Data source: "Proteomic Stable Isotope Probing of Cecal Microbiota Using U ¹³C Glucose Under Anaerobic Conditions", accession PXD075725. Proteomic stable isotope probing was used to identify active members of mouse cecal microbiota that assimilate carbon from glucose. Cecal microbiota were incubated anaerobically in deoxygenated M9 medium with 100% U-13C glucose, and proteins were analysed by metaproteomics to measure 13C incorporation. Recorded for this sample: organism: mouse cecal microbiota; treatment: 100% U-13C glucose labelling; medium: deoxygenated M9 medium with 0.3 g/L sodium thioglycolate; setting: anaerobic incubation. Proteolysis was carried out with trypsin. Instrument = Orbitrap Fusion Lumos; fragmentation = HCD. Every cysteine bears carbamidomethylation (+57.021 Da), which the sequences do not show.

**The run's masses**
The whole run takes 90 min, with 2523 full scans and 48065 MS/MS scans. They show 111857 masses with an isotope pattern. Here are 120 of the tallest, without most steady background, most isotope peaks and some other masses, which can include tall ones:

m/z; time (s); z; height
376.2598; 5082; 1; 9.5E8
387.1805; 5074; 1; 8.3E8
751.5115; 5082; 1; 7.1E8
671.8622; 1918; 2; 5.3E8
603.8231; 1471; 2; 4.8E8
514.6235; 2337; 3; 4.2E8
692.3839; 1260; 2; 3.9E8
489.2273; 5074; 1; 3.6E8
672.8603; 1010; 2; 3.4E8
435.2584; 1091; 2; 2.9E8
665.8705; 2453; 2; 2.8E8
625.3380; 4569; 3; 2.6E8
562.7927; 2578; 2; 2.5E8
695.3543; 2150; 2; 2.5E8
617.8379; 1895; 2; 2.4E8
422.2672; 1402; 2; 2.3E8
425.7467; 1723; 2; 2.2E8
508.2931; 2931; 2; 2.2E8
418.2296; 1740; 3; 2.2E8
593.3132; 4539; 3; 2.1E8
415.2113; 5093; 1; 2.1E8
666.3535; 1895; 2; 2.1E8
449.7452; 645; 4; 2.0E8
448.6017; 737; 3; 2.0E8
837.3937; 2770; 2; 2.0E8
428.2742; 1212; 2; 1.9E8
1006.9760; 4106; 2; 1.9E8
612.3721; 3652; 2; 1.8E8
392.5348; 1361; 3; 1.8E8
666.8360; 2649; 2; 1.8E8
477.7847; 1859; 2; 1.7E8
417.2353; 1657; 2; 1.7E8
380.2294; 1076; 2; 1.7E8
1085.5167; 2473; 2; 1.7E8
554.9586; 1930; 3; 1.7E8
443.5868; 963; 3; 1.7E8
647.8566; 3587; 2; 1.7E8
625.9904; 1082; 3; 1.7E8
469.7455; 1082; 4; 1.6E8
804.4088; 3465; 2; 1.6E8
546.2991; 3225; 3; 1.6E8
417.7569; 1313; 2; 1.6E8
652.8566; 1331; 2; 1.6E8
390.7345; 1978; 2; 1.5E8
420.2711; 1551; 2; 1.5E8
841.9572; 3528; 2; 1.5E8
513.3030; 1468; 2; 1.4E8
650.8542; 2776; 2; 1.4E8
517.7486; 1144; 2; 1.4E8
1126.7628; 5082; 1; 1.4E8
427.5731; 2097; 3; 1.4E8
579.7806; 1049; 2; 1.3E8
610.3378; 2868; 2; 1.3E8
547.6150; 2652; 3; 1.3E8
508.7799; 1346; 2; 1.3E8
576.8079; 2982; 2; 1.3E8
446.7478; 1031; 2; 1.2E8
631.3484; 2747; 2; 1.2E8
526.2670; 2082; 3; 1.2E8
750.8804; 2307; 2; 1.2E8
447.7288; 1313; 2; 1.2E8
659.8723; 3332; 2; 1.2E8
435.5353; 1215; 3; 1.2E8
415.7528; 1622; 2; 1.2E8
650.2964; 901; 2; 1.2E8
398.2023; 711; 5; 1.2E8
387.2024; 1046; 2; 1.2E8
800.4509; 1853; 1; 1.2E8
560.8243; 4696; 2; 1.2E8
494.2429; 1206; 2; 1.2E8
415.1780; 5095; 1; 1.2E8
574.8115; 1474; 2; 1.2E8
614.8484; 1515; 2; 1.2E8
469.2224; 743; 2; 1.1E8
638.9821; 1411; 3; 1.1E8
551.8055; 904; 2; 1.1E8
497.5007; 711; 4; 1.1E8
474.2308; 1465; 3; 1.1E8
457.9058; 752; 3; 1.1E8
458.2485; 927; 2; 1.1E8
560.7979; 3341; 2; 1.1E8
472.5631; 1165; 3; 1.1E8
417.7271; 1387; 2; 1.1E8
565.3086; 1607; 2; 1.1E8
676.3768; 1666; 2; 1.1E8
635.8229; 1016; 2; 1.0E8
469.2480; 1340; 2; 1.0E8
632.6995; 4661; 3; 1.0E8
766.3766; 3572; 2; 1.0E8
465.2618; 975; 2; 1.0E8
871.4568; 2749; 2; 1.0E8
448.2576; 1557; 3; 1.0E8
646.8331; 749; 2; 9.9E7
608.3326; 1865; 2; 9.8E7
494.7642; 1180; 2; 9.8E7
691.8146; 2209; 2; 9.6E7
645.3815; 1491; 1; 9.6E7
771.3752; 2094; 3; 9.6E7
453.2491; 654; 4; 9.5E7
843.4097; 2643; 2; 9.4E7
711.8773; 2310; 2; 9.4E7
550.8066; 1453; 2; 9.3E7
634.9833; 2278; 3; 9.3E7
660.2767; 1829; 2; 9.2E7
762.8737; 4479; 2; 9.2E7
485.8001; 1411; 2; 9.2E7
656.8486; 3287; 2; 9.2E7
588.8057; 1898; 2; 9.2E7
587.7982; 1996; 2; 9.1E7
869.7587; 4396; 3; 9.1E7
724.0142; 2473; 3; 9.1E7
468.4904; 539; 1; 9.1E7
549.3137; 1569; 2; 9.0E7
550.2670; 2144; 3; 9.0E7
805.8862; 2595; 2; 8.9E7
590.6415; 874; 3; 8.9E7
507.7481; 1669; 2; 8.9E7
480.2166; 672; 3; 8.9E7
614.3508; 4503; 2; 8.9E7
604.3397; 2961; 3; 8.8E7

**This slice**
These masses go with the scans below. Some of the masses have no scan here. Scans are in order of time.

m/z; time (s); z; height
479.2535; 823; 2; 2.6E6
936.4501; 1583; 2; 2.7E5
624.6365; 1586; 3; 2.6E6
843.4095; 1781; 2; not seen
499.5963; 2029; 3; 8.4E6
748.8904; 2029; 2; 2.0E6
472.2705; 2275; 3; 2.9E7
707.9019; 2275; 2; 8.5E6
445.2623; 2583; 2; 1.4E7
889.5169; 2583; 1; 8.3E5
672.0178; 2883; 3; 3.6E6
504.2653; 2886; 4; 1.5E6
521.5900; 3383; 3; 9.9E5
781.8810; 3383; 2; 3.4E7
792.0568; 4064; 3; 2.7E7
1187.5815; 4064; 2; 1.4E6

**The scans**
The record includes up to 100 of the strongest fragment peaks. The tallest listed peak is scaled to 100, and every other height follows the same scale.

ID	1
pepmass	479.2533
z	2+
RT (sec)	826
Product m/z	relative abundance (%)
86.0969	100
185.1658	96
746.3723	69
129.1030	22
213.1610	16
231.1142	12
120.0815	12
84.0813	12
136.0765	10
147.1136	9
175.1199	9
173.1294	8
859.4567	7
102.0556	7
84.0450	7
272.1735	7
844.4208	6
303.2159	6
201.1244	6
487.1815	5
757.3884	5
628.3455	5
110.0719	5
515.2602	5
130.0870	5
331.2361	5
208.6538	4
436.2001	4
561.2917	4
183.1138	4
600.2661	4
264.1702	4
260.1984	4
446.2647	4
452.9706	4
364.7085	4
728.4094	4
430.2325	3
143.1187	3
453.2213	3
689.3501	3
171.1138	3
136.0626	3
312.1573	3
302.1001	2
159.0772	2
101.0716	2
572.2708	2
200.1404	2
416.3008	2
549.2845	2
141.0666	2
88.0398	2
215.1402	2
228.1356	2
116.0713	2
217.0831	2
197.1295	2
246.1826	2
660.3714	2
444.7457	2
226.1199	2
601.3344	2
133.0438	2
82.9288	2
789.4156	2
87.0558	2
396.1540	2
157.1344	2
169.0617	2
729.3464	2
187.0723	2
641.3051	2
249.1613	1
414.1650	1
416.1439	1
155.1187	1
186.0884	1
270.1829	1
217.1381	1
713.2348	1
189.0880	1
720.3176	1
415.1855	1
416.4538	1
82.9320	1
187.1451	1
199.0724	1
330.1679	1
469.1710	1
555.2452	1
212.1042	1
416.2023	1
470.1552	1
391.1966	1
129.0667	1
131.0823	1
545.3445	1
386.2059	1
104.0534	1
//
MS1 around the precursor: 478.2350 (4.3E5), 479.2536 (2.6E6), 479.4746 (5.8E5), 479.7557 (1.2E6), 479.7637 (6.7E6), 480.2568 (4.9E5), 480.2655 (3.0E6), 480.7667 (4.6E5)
Assignment: LSELNEPR
Confidence: 80%
Explained peaks: 84.0450 = imm. E-H2O, 86.0969 = imm. L/I, 87.0558 = imm. N, 102.0556 = imm. E, 173.1294 = a_2+, 175.1199 = y_1+, 183.1138 = b_2-H2O+, 201.1244 = b_2+, 272.1735 = y_2+, 312.1573 = b_3-H2O+, 330.1679 = b_3+, 515.2602 = y_4+, 628.3455 = y_5+, 757.3884 = y_6+, 844.4208 = y_7+

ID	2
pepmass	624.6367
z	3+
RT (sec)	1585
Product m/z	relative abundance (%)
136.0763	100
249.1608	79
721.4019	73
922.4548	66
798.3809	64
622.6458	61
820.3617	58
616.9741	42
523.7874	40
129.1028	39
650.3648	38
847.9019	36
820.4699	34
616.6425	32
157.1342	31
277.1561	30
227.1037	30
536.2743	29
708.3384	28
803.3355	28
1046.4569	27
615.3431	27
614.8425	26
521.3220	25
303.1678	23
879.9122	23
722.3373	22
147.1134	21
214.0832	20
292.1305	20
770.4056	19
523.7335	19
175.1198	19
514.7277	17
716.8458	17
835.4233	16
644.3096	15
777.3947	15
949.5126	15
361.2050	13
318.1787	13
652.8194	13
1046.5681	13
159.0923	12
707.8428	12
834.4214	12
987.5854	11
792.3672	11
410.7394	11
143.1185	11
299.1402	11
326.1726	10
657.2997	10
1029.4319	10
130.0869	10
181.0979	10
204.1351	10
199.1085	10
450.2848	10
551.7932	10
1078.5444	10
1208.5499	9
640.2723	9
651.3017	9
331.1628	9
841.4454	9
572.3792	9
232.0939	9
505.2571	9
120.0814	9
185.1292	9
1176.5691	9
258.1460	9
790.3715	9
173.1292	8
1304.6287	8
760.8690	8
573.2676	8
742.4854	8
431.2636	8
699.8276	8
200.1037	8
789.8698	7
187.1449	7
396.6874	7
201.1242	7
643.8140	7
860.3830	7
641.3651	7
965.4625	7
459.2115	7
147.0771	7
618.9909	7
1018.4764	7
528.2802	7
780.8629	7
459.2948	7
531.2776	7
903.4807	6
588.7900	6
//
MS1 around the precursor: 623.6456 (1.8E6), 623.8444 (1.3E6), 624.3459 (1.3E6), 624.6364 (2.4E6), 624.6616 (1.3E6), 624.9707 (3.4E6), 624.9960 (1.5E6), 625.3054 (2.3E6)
Assignment: IYYQQDCDLNKLNGK
Confidence: 99%
Explained peaks: 129.1028 = y_1-H2O+, 130.0869 = y_1-NH3+, 136.0763 = imm. Y, 147.1134 = y_1+, 204.1351 = y_2+, 249.1608 = a_2+, 277.1561 = b_2+, 318.1787 = y_3+, 431.2636 = y_4+, 531.2776 = y_9++, 588.7900 = y_10++, 643.8140 = y_11-H2O++, 644.3096 = y_11-NH3++, 652.8194 = y_11++, 707.8428 = y_12-H2O++, 708.3384 = y_12-NH3++, 716.8458 = y_12++, 789.8698 = y_13-NH3++, 790.3715 = y_13-NH3++ isotope, 798.3809 = y_13++, 879.9122 = y_14++, 1176.5691 = y_10+, 1304.6287 = y_11+

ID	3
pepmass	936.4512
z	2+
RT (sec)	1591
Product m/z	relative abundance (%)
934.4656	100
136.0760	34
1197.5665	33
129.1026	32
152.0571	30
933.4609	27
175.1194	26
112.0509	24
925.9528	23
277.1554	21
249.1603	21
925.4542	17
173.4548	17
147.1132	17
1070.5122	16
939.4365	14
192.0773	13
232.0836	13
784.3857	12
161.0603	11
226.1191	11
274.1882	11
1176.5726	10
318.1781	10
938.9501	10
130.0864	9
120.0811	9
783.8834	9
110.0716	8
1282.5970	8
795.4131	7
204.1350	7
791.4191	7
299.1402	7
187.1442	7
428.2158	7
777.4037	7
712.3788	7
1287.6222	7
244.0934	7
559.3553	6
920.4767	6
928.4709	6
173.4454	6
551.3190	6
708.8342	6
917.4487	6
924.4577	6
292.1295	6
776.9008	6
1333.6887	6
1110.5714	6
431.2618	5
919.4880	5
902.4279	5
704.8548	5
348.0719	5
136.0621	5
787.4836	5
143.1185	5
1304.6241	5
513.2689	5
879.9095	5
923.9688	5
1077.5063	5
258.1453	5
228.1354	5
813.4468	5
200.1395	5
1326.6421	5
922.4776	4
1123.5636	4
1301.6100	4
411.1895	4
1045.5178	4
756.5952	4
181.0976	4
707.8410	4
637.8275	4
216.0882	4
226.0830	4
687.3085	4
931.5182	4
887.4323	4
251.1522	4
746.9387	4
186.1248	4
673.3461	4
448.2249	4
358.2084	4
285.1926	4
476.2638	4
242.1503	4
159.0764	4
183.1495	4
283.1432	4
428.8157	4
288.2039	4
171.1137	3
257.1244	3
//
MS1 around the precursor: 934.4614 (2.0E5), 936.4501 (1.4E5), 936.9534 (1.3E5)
The same neutral mass as scan 2, at another charge and at about the same time. Recurring here: that scan's b_2+, y_1+, y_2+, y_3+, y_4+, y_10+, y_11+ and y_14++.
Assignment: IYYQQDCDLNKLNGK
Confidence: 99%
Explained peaks: 129.1026 = y_1-H2O+, 130.0864 = y_1-NH3+, 136.0760 = imm. Y, 147.1132 = y_1+, 186.1248 = y_2-H2O+, 204.1350 = y_2+, 249.1603 = a_2+, 277.1554 = b_2+, 318.1781 = y_3+, 431.2618 = y_4+, 559.3553 = y_5+, 707.8410 = y_12-H2O++, 879.9095 = y_14++, 1176.5726 = y_10+, 1304.6241 = y_11+

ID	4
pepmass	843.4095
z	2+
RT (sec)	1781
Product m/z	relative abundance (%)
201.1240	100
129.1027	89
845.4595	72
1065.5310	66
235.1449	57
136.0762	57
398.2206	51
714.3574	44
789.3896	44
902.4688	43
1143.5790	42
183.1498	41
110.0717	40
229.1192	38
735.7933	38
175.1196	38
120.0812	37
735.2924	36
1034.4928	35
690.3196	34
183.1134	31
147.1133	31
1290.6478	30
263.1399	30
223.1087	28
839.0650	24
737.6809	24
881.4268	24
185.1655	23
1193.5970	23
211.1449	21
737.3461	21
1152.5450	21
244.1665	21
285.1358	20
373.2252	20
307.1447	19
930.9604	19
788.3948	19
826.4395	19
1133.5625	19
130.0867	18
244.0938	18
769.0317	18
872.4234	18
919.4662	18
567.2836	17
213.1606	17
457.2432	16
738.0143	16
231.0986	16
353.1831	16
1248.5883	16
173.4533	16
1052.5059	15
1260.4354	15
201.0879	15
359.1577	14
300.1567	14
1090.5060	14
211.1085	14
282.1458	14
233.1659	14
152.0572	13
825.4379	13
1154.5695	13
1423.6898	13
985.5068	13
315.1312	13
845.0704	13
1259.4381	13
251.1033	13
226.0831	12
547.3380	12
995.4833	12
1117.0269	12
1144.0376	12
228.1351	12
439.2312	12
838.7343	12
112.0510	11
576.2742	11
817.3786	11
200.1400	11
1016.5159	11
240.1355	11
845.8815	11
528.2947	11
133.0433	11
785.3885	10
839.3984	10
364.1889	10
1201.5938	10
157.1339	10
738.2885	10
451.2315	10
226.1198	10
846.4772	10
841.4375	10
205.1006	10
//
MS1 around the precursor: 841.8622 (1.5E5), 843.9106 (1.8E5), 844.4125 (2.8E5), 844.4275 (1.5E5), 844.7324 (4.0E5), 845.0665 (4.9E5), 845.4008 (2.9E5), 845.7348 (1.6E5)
Assignment: YVTEQYIVNSQGER
Confidence: 99%
Explained peaks: 136.0762 = imm. Y, 175.1196 = y_1+, 235.1449 = a_2+, 263.1399 = b_2+, 364.1889 = b_3+, 576.2742 = y_5+, 690.3196 = y_6+, 789.3896 = y_7+, 902.4688 = y_8+, 1065.5310 = y_9+, 1193.5970 = y_10+, 1423.6898 = y_12+

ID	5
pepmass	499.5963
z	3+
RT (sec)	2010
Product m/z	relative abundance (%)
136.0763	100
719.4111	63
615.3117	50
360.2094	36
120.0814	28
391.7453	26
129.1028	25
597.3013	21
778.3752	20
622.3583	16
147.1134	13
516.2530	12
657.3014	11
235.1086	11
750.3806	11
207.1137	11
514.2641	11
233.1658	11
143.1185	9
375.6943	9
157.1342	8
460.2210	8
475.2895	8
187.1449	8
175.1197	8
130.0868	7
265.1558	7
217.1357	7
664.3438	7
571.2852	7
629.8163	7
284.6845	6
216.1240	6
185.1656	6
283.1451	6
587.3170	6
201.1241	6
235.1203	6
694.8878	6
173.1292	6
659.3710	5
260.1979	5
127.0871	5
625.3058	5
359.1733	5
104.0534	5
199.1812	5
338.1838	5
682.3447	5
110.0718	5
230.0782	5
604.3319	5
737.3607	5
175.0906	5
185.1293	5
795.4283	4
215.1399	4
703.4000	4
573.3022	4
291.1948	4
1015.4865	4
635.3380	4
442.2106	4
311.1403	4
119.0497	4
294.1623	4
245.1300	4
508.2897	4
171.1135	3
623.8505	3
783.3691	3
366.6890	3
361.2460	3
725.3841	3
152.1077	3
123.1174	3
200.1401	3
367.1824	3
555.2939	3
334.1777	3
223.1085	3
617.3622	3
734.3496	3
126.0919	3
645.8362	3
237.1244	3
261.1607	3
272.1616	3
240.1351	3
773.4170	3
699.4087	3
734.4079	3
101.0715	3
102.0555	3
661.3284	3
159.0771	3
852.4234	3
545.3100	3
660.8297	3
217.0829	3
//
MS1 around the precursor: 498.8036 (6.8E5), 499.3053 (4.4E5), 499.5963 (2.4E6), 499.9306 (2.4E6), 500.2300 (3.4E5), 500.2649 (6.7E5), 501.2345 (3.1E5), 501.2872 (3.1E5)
Assignment: LRDETYPFNTLK
Confidence: 99%
Explained peaks: 102.0555 = imm. E, 120.0814 = imm. F, 127.0871 = b_2-NH3++, 129.1028 = y_1-H2O+, 130.0868 = y_1-NH3+, 136.0763 = imm. Y, 147.1134 = y_1+, 187.1449 = internal-TL-CO, 215.1399 = internal-TL, 217.1357 = internal-PF-CO, 245.1300 = internal-PF, 260.1979 = y_2+, 359.1733 = internal-PFN, 360.2094 = y_6++, 361.2460 = y_3+, 460.2210 = internal-PFNT, 475.2895 = y_4+, 514.2641 = b_4+, 573.3022 = internal-PFNTL, 587.3170 = a_5+, 597.3013 = b_5-H2O+, 615.3117 = b_5+, 622.3583 = y_5+, 719.4111 = y_6+, 750.3806 = a_6+, 778.3752 = b_6+

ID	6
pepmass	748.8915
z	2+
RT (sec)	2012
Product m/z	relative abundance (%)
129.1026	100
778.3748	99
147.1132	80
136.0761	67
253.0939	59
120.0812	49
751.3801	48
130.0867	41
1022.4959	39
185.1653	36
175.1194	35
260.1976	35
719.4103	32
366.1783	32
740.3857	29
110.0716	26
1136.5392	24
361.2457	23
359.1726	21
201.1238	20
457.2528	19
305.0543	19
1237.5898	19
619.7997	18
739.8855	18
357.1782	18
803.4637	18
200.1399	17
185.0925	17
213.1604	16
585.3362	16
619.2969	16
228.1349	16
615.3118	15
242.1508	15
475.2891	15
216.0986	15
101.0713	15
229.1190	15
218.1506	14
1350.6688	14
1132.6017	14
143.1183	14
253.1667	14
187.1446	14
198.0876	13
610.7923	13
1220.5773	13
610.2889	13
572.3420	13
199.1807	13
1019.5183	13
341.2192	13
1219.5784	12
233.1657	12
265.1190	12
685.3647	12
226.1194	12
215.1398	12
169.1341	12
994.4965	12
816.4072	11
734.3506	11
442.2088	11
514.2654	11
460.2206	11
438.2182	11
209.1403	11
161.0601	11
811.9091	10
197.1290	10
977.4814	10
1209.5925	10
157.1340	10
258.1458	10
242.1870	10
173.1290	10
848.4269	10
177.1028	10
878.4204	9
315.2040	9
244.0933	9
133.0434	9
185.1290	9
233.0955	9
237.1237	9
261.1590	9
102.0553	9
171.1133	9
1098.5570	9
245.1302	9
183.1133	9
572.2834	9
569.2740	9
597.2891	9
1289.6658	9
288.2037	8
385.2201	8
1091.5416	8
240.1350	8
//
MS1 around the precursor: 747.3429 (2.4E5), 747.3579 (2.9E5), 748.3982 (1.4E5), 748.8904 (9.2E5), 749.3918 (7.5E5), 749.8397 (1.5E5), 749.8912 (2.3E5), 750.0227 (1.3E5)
Same neutral mass as scan 5, at another charge and at about the same time. Shared peaks include scan 5's b_4+, b_5+, b_6+, y_1+, y_2+, y_3+, y_4+ and y_6+.
Assignment: LRDETYPFNTLK
Confidence: 99%
Explained peaks: 102.0553 = imm. E, 120.0812 = imm. F, 129.1026 = y_1-H2O+, 130.0867 = y_1-NH3+, 136.0761 = imm. Y, 147.1132 = y_1+, 242.1870 = y_2-H2O+, 253.1667 = b_2-NH3+, 260.1976 = y_2+, 359.1726 = internal-PFN, 361.2457 = y_3+, 385.2201 = b_3+, 438.2182 = b_7++, 460.2206 = internal-PFNT, 475.2891 = y_4+, 514.2654 = b_4+, 610.2889 = b_10-H2O++, 610.7923 = b_10-H2O++ isotope, 615.3118 = b_5+, 619.2969 = b_10++, 619.7997 = b_10++ isotope, 719.4103 = y_6+, 739.8855 = precursor-H2O++, 740.3857 = precursor-NH3++, 778.3748 = b_6+, 994.4965 = a_8+, 1022.4959 = b_8+, 1136.5392 = b_9+, 1209.5925 = y_10-H2O+, 1219.5784 = b_10-H2O+, 1220.5773 = b_10-H2O+ isotope, 1237.5898 = b_10+, 1350.6688 = b_11+

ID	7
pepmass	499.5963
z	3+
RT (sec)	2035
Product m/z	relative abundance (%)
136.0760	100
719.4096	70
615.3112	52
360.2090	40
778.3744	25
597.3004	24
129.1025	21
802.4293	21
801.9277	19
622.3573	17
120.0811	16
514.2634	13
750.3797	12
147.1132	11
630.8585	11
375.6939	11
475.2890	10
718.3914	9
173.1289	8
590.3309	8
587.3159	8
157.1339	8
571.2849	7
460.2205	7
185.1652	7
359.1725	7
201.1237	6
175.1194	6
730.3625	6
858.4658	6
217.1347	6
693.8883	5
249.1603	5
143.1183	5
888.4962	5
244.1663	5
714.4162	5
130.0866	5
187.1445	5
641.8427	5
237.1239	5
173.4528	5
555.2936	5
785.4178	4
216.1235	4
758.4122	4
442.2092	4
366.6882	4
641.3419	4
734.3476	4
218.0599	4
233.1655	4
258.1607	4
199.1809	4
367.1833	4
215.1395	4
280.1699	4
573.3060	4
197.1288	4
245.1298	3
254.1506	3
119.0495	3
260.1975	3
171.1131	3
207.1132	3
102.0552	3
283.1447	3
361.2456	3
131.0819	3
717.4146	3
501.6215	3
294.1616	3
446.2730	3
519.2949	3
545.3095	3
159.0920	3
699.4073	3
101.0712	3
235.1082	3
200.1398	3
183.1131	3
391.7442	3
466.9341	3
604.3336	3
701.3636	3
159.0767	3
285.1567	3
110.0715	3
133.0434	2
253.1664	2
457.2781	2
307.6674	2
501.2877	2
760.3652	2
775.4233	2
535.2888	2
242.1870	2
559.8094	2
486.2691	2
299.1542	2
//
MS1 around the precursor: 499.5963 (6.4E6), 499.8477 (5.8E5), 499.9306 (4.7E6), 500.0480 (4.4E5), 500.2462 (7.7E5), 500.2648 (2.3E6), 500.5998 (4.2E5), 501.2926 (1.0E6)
The same precursor as scan 5 and at about the same time. The peaks in common include scan 5's b_6+, y_1+, y_2+, y_3+, y_4+, y_5+, y_6+ and y_6++.
Assignment: LRDETYPFNTLK
Confidence: 99%
Explained peaks: 102.0552 = imm. E, 120.0811 = imm. F, 129.1025 = y_1-H2O+, 130.0866 = y_1-NH3+, 136.0760 = imm. Y, 147.1132 = y_1+, 187.1445 = internal-TL-CO, 197.1288 = internal-TL-H2O, 215.1395 = internal-TL, 217.1347 = internal-PF-CO, 242.1870 = y_2-H2O+, 245.1298 = internal-PF, 253.1664 = b_2-NH3+, 260.1975 = y_2+, 299.1542 = b_5-H2O++, 359.1725 = internal-PFN, 360.2090 = y_6++, 361.2456 = y_3+, 457.2781 = y_4-H2O+, 460.2205 = internal-PFNT, 475.2890 = y_4+, 486.2691 = a_4+, 514.2634 = b_4+, 573.3060 = internal-PFNTL, 587.3159 = a_5+, 597.3004 = b_5-H2O+, 615.3112 = b_5+, 622.3573 = y_5+, 719.4096 = y_6+, 750.3797 = a_6+, 760.3652 = b_6-H2O+, 778.3744 = b_6+

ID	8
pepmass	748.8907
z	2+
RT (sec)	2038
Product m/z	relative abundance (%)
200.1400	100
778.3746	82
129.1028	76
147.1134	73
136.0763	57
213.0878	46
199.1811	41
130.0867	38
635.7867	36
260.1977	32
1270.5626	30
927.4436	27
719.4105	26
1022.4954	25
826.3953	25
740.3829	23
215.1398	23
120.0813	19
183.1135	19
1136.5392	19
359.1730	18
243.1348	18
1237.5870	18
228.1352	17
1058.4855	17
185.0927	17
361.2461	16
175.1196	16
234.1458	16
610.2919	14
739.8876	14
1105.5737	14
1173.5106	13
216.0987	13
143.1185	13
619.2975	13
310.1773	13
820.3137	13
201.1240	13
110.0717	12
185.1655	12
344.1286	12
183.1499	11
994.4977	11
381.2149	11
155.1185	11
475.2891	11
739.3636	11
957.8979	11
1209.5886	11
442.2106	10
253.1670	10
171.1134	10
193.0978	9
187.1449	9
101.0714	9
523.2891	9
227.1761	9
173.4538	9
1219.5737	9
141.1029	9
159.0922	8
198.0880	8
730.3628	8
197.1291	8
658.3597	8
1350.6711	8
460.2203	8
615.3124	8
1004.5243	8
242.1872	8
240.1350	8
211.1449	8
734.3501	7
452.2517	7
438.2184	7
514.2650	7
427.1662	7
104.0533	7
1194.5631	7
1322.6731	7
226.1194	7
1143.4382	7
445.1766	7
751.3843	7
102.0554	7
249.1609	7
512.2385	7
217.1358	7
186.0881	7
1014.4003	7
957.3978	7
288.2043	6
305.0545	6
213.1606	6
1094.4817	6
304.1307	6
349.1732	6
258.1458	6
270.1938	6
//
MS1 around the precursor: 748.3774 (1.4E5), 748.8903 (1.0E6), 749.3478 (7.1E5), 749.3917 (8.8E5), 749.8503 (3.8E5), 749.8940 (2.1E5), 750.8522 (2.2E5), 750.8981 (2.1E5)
The same neutral mass as scan 5, in a different charge state and at about the same time. Shared peaks include that scan's b_4+, b_5+, b_6+, y_1+, y_2+, y_3+, y_4+ and y_6+.
Assignment: LRDETYPFNTLK
Confidence: 99%
Explained peaks: 102.0554 = imm. E, 120.0813 = imm. F, 129.1028 = y_1-H2O+, 130.0867 = y_1-NH3+, 136.0763 = imm. Y, 147.1134 = y_1+, 242.1872 = y_2-H2O+, 253.1670 = b_2-NH3+, 260.1977 = y_2+, 270.1938 = b_2+, 359.1730 = internal-PFN, 361.2461 = y_3+, 438.2184 = b_7++, 460.2203 = internal-PFNT, 475.2891 = y_4+, 514.2650 = b_4+, 610.2919 = b_10-H2O++, 615.3124 = b_5+, 619.2975 = b_10++, 719.4105 = y_6+, 739.8876 = precursor-H2O++, 740.3829 = precursor-NH3++, 778.3746 = b_6+, 994.4977 = a_8+, 1022.4954 = b_8+, 1136.5392 = b_9+, 1209.5886 = y_10-H2O+, 1219.5737 = b_10-H2O+, 1237.5870 = b_10+, 1322.6731 = a_11+, 1350.6711 = b_11+

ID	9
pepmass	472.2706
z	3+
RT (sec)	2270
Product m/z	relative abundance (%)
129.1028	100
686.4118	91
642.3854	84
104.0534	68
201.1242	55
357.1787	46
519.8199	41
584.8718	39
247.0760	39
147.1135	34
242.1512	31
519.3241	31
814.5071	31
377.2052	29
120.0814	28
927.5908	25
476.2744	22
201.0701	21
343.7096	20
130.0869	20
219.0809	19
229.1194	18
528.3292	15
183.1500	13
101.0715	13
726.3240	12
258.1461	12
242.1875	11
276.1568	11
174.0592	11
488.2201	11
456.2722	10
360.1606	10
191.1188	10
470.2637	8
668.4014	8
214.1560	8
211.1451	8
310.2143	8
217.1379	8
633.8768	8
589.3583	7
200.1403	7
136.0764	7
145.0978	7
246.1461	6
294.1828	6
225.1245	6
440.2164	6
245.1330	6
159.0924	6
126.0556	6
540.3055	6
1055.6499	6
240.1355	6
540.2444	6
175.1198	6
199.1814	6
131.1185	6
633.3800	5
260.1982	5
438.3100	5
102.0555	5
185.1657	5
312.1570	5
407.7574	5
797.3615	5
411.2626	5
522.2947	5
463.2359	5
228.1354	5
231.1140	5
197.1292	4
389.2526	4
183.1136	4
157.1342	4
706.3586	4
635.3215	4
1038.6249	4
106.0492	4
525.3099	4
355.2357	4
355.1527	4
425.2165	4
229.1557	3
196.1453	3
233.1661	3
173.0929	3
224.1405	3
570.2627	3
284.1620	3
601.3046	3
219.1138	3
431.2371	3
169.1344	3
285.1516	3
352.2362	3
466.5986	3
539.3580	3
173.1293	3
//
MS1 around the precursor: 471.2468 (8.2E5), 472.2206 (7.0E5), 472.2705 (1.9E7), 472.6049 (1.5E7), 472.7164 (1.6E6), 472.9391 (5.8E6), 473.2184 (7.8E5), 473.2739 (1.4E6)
Assignment: MDIQIKPIVTEK
Confidence: 99%
Explained peaks: 101.0715 = imm. Q, 102.0555 = imm. E, 104.0534 = imm. M, 129.1028 = y_1-H2O+, 130.0869 = y_1-NH3+, 147.1135 = y_1+, 173.1293 = internal-VT-CO, 183.1136 = internal-VT-H2O, 183.1500 = internal-PI-CO, 201.1242 = internal-VT, 211.1451 = internal-PI, 214.1560 = internal-IQ-CO, 219.0809 = a_2+, 229.1194 = internal-DI, 242.1512 = internal-IQ, 242.1875 = internal-IK, 247.0760 = b_2+, 258.1461 = y_2-H2O+, 276.1568 = y_2+, 310.2143 = internal-PIV, 343.7096 = y_6++, 355.2357 = internal-IQI, 357.1787 = internal-DIQ, 360.1606 = b_3+, 377.2052 = y_3+, 407.7574 = y_7++, 411.2626 = internal-PIVT, 438.3100 = internal-KPIV, 466.5986 = precursor-NH3+++, 470.2637 = internal-DIQI, 476.2744 = y_4+, 488.2201 = b_4+, 519.3241 = y_9-H2O++, 519.8199 = y_9-NH3++, 528.3292 = y_9++, 540.3055 = internal-PIVTE, 584.8718 = y_10++, 589.3583 = y_5+, 601.3046 = b_5+, 633.3800 = y_11-H2O++, 633.8768 = y_11-NH3++, 642.3854 = y_11++, 668.4014 = y_6-H2O+, 686.4118 = y_6+, 814.5071 = y_7+, 927.5908 = y_8+, 1038.6249 = y_9-NH3+, 1055.6499 = y_9+

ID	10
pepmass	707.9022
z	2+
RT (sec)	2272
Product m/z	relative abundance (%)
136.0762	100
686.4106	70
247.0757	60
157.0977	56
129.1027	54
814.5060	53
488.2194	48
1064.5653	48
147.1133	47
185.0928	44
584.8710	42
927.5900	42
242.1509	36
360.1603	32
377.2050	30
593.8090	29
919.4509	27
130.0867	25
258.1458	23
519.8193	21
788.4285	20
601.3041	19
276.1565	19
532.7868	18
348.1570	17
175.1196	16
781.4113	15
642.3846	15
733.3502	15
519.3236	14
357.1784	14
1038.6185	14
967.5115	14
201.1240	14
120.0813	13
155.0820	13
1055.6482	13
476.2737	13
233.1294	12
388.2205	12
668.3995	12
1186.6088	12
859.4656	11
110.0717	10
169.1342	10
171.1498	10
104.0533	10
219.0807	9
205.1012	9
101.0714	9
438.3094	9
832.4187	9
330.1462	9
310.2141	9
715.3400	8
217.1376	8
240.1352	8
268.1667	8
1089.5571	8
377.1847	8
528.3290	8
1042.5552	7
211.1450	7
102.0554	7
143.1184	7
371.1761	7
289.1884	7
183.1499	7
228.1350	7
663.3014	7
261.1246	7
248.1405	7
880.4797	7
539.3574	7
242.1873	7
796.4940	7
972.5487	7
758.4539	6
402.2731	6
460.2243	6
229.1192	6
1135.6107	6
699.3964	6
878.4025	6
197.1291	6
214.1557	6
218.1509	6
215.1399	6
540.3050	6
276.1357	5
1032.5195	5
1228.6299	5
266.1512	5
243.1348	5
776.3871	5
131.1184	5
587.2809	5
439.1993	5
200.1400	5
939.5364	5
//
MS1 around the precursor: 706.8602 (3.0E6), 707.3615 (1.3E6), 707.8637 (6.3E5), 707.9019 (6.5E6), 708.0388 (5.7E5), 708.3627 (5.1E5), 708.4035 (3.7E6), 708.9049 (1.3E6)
The same neutral mass as scan 9, at another charge and at about the same time. Recurring here: that scan's y_4+, y_6+, y_7+, y_8+, y_9+, y_9++, y_10++ and y_11++.
Assignment: MDIQIKPIVTEK
Confidence: 99%
Explained peaks: 101.0714 = imm. Q, 102.0554 = imm. E, 104.0533 = imm. M, 129.1027 = y_1-H2O+, 130.0867 = y_1-NH3+, 147.1133 = y_1+, 183.1499 = internal-PI-CO, 201.1240 = internal-VT, 211.1450 = internal-PI, 214.1557 = internal-IQ-CO, 219.0807 = a_2+, 229.1192 = internal-DI, 242.1509 = internal-IQ, 242.1873 = internal-IK, 247.0757 = b_2+, 258.1458 = y_2-H2O+, 276.1565 = y_2+, 310.2141 = internal-PIV, 357.1784 = internal-DIQ, 360.1603 = b_3+, 377.2050 = y_3+, 438.3094 = internal-KPIV, 460.2243 = a_4+, 476.2737 = y_4+, 488.2194 = b_4+, 519.3236 = y_9-H2O++, 519.8193 = y_9-NH3++, 528.3290 = y_9++, 540.3050 = internal-PIVTE, 584.8710 = y_10++, 601.3041 = b_5+, 642.3846 = y_11++, 668.3995 = y_6-H2O+, 686.4106 = y_6+, 699.3964 = precursor-NH3++, 796.4940 = y_7-H2O+, 814.5060 = y_7+, 927.5900 = y_8+, 939.5364 = b_8+, 1055.6482 = y_9+

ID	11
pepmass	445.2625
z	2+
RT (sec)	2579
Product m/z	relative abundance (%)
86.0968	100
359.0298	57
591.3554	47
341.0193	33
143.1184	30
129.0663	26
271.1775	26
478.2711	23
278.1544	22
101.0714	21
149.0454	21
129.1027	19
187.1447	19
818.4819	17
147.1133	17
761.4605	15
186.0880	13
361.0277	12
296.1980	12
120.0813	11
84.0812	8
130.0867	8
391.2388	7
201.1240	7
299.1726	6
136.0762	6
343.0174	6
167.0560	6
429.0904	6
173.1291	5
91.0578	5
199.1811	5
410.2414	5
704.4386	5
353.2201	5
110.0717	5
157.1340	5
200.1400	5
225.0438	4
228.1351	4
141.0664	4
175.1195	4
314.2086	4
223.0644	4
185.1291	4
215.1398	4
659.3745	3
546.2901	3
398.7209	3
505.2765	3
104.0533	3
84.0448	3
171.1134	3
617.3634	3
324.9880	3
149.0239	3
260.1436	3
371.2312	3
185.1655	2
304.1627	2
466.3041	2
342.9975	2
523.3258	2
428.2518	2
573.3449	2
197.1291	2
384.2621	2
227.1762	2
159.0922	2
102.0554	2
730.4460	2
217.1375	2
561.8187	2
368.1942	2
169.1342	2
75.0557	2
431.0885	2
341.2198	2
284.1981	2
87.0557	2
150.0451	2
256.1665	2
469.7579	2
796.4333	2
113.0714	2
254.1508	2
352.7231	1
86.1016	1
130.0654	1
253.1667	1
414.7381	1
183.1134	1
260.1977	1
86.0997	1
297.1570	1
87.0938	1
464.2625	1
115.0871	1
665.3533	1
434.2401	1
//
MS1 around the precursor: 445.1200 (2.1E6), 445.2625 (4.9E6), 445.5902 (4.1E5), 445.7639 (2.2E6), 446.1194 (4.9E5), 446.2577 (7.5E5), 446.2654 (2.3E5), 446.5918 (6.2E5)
Assignment: AGGILSIMK
Confidence: 99%
Explained peaks: 84.0812 = imm. K-NH3, 86.0968 = imm. L/I, 101.0714 = a_2+, 104.0533 = imm. M, 129.0663 = b_2+, 129.1027 = y_1-H2O+, 130.0867 = y_1-NH3+, 143.1184 = internal-GI-CO, 147.1133 = y_1+, 171.1134 = internal-GI, 173.1291 = internal-LS-CO, 183.1134 = internal-LS-H2O, 186.0880 = b_3+, 199.1811 = internal-IL-CO, 201.1240 = internal-LS, 227.1762 = internal-IL, 228.1351 = internal-GGI, 260.1436 = y_2-H2O+, 271.1775 = a_4+, 278.1544 = y_2+, 284.1981 = internal-GIL, 296.1980 = internal-ILS-H2O, 299.1726 = b_4+, 314.2086 = internal-ILS, 341.2198 = internal-GGIL, 352.7231 = y_6++, 371.2312 = internal-GILS, 391.2388 = y_3+, 478.2711 = y_4+, 573.3449 = y_5-H2O+, 591.3554 = y_5+, 704.4386 = y_6+, 761.4605 = y_7+, 818.4819 = y_8+

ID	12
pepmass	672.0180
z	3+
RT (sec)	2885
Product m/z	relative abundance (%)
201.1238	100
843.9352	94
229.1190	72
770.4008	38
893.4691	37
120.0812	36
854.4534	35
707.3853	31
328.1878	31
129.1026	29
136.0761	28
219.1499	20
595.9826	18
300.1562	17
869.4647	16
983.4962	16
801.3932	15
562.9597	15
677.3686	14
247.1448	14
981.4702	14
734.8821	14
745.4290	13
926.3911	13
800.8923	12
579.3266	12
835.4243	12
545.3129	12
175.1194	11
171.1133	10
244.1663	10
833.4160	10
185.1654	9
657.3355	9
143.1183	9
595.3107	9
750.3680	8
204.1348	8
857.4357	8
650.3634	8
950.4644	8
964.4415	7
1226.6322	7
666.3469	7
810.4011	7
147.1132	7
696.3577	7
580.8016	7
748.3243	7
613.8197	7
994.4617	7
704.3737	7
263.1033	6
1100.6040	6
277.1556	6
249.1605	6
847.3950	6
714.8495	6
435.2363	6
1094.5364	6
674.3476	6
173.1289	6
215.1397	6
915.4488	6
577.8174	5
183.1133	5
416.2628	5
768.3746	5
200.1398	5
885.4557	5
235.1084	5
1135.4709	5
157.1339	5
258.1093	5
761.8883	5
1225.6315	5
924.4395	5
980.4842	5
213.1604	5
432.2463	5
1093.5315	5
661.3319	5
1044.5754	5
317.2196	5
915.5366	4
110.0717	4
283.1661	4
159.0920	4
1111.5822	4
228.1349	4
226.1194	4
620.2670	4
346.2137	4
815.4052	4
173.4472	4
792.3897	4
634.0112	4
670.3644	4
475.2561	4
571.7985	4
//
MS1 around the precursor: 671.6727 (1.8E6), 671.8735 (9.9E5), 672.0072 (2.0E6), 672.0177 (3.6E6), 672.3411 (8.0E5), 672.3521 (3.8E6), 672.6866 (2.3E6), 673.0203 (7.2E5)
Assignment: DLVFADKNKEFGAYQLR
Confidence: 99%
Explained peaks: 120.0812 = imm. F, 136.0761 = imm. Y, 175.1194 = y_1+, 185.1654 = internal-LV-CO, 201.1238 = a_2+, 213.1604 = internal-LV, 219.1499 = internal-VF-CO, 229.1190 = b_2+, 235.1084 = internal-AY, 247.1448 = internal-VF, 328.1878 = b_3+, 416.2628 = y_3+, 475.2561 = b_4+, 562.9597 = y_14+++, 571.7985 = b_10-H2O++, 579.3266 = y_4+, 580.8016 = b_10++, 595.9826 = y_15+++, 650.3634 = y_5+, 666.3469 = precursor-NH3+++, 677.3686 = y_11++, 707.3853 = y_6+, 734.8821 = y_12++, 761.8883 = y_13-NH3++, 770.4008 = y_13++, 835.4243 = y_14-NH3++, 843.9352 = y_14++, 854.4534 = y_7+, 885.4557 = b_8-H2O+, 893.4691 = y_15++, 983.4962 = y_8+, 1111.5822 = y_9+, 1225.6315 = y_10+
Likely co-fragmented peptide: IGELTADSPTLFHNDINR, 3+, precursor 671.67. Ions: 171.1133 = b_2+, 300.1562 = b_3+, 768.3746 = y_6+, 915.4488 = y_7+, 1226.6322 = y_10+

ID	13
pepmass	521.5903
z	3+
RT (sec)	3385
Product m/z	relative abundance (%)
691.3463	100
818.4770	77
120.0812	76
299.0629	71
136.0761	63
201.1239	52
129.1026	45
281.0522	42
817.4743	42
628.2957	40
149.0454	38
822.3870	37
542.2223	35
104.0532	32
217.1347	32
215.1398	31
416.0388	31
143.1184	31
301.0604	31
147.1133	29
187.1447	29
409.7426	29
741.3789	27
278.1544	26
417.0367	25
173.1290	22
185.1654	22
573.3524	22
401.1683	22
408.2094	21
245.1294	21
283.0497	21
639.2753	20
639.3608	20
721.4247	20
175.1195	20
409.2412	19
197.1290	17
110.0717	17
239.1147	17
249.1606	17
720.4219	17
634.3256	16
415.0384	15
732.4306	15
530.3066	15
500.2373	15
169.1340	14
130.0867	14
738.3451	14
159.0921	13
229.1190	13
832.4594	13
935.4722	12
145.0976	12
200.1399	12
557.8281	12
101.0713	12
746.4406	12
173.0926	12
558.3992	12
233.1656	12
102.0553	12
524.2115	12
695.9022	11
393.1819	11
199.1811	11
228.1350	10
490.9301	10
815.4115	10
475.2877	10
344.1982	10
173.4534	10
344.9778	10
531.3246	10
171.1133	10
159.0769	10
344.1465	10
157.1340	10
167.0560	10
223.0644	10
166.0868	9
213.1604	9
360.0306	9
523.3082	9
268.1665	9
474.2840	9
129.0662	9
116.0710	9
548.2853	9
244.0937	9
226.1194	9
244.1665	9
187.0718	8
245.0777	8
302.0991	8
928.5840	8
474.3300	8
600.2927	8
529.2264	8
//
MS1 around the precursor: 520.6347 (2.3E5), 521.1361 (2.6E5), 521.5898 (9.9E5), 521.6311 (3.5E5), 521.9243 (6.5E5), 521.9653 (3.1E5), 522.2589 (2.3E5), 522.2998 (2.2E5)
Assignment: VGDEVQIMGLGADMK
Confidence: 99%
Explained peaks: 101.0713 = imm. Q, 102.0553 = imm. E, 104.0532 = imm. M, 129.1026 = a_2+, 130.0867 = y_1-NH3+, 147.1133 = y_1+, 228.1350 = internal-GLG, 244.0937 = internal-GAD, 278.1544 = y_2+, 302.0991 = internal-GDE, 344.1465 = internal-DEV, 393.1819 = y_3+, 401.1683 = b_4+, 500.2373 = b_5+, 628.2957 = b_6+, 634.3256 = y_6+, 691.3463 = y_7+, 741.3789 = b_7+, 822.3870 = y_8+, 935.4722 = y_9+

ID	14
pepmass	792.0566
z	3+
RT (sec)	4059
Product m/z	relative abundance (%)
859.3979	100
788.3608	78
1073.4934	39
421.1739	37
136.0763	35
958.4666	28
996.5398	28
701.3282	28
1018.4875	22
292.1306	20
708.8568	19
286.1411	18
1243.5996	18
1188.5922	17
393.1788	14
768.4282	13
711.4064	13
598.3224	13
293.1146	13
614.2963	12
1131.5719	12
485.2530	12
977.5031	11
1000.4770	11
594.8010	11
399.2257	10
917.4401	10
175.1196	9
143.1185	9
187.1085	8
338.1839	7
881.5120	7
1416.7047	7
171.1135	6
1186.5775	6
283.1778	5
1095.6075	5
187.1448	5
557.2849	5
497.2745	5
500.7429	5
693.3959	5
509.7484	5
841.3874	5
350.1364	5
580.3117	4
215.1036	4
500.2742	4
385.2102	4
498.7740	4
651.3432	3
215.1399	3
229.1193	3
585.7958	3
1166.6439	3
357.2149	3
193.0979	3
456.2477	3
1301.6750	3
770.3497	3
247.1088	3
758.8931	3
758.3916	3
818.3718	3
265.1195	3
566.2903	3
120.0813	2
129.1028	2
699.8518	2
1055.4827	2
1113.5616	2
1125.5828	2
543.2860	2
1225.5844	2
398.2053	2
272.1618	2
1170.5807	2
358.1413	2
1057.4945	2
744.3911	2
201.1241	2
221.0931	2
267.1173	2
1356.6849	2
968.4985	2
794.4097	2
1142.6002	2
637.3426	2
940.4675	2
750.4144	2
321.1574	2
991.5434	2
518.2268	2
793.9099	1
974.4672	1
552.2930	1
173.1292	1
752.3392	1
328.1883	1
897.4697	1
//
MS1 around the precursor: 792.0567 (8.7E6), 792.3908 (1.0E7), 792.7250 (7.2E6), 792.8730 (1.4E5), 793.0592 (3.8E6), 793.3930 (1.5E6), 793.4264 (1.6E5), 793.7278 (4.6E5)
Assignment: AGYEPGKDVTIGLDVASSEFYR
Confidence: 99%
Explained peaks: 120.0813 = imm. F, 136.0763 = imm. Y, 143.1185 = internal-IG-CO, 171.1135 = internal-IG, 173.1292 = internal-VT-CO, 175.1196 = y_1+, 187.1085 = internal-DV-CO, 187.1448 = internal-TI-CO, 193.0979 = internal-GY-CO, 201.1241 = internal-VT, 215.1036 = internal-DV, 215.1399 = internal-TI, 221.0931 = internal-GY, 229.1193 = internal-LD, 265.1195 = internal-YE-CO, 272.1618 = internal-TIG, 283.1778 = internal-PGK, 286.1411 = internal-GLD, 292.1306 = b_3+, 293.1146 = internal-YE, 321.1574 = y_2-NH3+, 328.1883 = internal-LDV, 338.1839 = y_2+, 350.1364 = internal-GYE, 385.2102 = internal-GLDV, 393.1788 = a_4+, 398.2053 = internal-PGKD, 399.2257 = internal-IGLD, 421.1739 = b_4+, 485.2530 = y_3+, 497.2745 = internal-PGKDV, 500.7429 = b_10-H2O++, 509.7484 = b_10++, 518.2268 = b_5+, 557.2849 = b_11-H2O++, 566.2903 = b_11++, 585.7958 = b_12-H2O++, 594.8010 = b_12++, 598.3224 = internal-PGKDVT, 614.2963 = y_4+, 651.3432 = b_13++, 699.8518 = b_14-H2O++, 701.3282 = y_5+, 708.8568 = b_14++, 758.3916 = b_15++, 758.8931 = b_15++ isotope, 770.3497 = y_6-H2O+, 788.3608 = y_6+, 793.9099 = b_16++, 794.4097 = b_16++ isotope, 818.3718 = b_8+, 841.3874 = y_7-H2O+, 859.3979 = y_7+, 917.4401 = b_9+, 958.4666 = y_8+, 968.4985 = y_18-H2O++, 977.5031 = y_18++, 1000.4770 = b_10-H2O+, 1018.4875 = b_10+, 1055.4827 = y_9-H2O+, 1073.4934 = y_9+, 1113.5616 = b_11-H2O+, 1131.5719 = b_11+, 1170.5807 = b_12-H2O+, 1186.5775 = y_10+, 1188.5922 = b_12+, 1225.5844 = y_11-H2O+, 1243.5996 = y_11+, 1301.6750 = b_13+, 1356.6849 = y_12+, 1416.7047 = b_14+

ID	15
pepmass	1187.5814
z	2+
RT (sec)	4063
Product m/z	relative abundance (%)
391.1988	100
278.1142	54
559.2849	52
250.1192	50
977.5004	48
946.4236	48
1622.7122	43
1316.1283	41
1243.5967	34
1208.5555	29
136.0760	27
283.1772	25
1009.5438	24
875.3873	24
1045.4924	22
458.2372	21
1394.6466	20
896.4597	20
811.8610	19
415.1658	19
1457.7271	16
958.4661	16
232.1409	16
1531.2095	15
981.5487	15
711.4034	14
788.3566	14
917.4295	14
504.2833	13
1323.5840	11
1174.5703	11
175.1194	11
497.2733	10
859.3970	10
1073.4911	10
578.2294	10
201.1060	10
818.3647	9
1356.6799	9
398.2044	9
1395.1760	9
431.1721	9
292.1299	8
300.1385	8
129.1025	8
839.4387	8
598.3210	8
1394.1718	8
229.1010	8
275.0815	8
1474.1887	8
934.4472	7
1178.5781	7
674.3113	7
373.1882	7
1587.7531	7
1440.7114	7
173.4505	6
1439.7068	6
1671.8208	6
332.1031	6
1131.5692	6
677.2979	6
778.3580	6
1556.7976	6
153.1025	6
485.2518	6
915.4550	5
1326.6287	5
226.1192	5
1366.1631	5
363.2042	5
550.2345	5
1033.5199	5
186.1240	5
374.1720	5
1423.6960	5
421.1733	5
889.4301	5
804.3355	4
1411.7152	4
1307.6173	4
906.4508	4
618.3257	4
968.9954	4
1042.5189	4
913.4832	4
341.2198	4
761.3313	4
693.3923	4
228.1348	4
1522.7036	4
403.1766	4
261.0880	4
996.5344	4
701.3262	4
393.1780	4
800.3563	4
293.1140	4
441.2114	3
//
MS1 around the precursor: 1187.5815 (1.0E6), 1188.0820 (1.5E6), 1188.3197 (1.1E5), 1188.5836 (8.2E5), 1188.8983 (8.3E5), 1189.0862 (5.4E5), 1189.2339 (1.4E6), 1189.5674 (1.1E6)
The same neutral mass as scan 14, at another charge and at about the same time. The peaks in common include scan 14's y_5+, y_6+, y_7+, y_8+, y_9+, y_11+, y_12+ and y_18++.
Assignment: AGYEPGKDVTIGLDVASSEFYR
Confidence: 99%
Explained peaks: 136.0760 = imm. Y, 175.1194 = y_1+, 283.1772 = internal-PGK, 292.1299 = b_3+, 393.1780 = a_4+, 398.2044 = internal-PGKD, 421.1733 = b_4+, 485.2518 = y_3+, 497.2733 = internal-PGKDV, 598.3210 = internal-PGKDVT, 701.3262 = y_5+, 788.3566 = y_6+, 800.3563 = b_8-H2O+, 818.3647 = b_8+, 859.3970 = y_7+, 917.4295 = b_9+, 958.4661 = y_8+, 968.9954 = y_18-NH3++, 977.5004 = y_18++, 1073.4911 = y_9+, 1131.5692 = b_11+, 1178.5781 = precursor-H2O++, 1243.5967 = y_11+, 1356.6799 = y_12+, 1439.7068 = y_13-H2O+, 1440.7114 = y_13-NH3+, 1457.7271 = y_13+, 1556.7976 = y_14+, 1671.8208 = y_15+

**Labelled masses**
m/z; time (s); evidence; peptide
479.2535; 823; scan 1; LSELNEPR (uncertain)
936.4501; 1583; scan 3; IYYQQDCDLNKLNGK
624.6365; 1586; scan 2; IYYQQDCDLNKLNGK
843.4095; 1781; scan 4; YVTEQYIVNSQGER
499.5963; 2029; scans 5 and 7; LRDETYPFNTLK
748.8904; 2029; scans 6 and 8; LRDETYPFNTLK
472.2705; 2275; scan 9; MDIQIKPIVTEK
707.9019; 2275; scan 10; MDIQIKPIVTEK
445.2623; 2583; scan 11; AGGILSIMK
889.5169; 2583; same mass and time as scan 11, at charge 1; AGGILSIMK
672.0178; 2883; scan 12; DLVFADKNKEFGAYQLR
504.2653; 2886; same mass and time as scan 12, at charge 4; DLVFADKNKEFGAYQLR
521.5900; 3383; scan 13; VGDEVQIMGLGADMK
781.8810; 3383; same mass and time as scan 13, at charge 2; VGDEVQIMGLGADMK
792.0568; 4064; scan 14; AGYEPGKDVTIGLDVASSEFYR
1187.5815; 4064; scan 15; AGYEPGKDVTIGLDVASSEFYR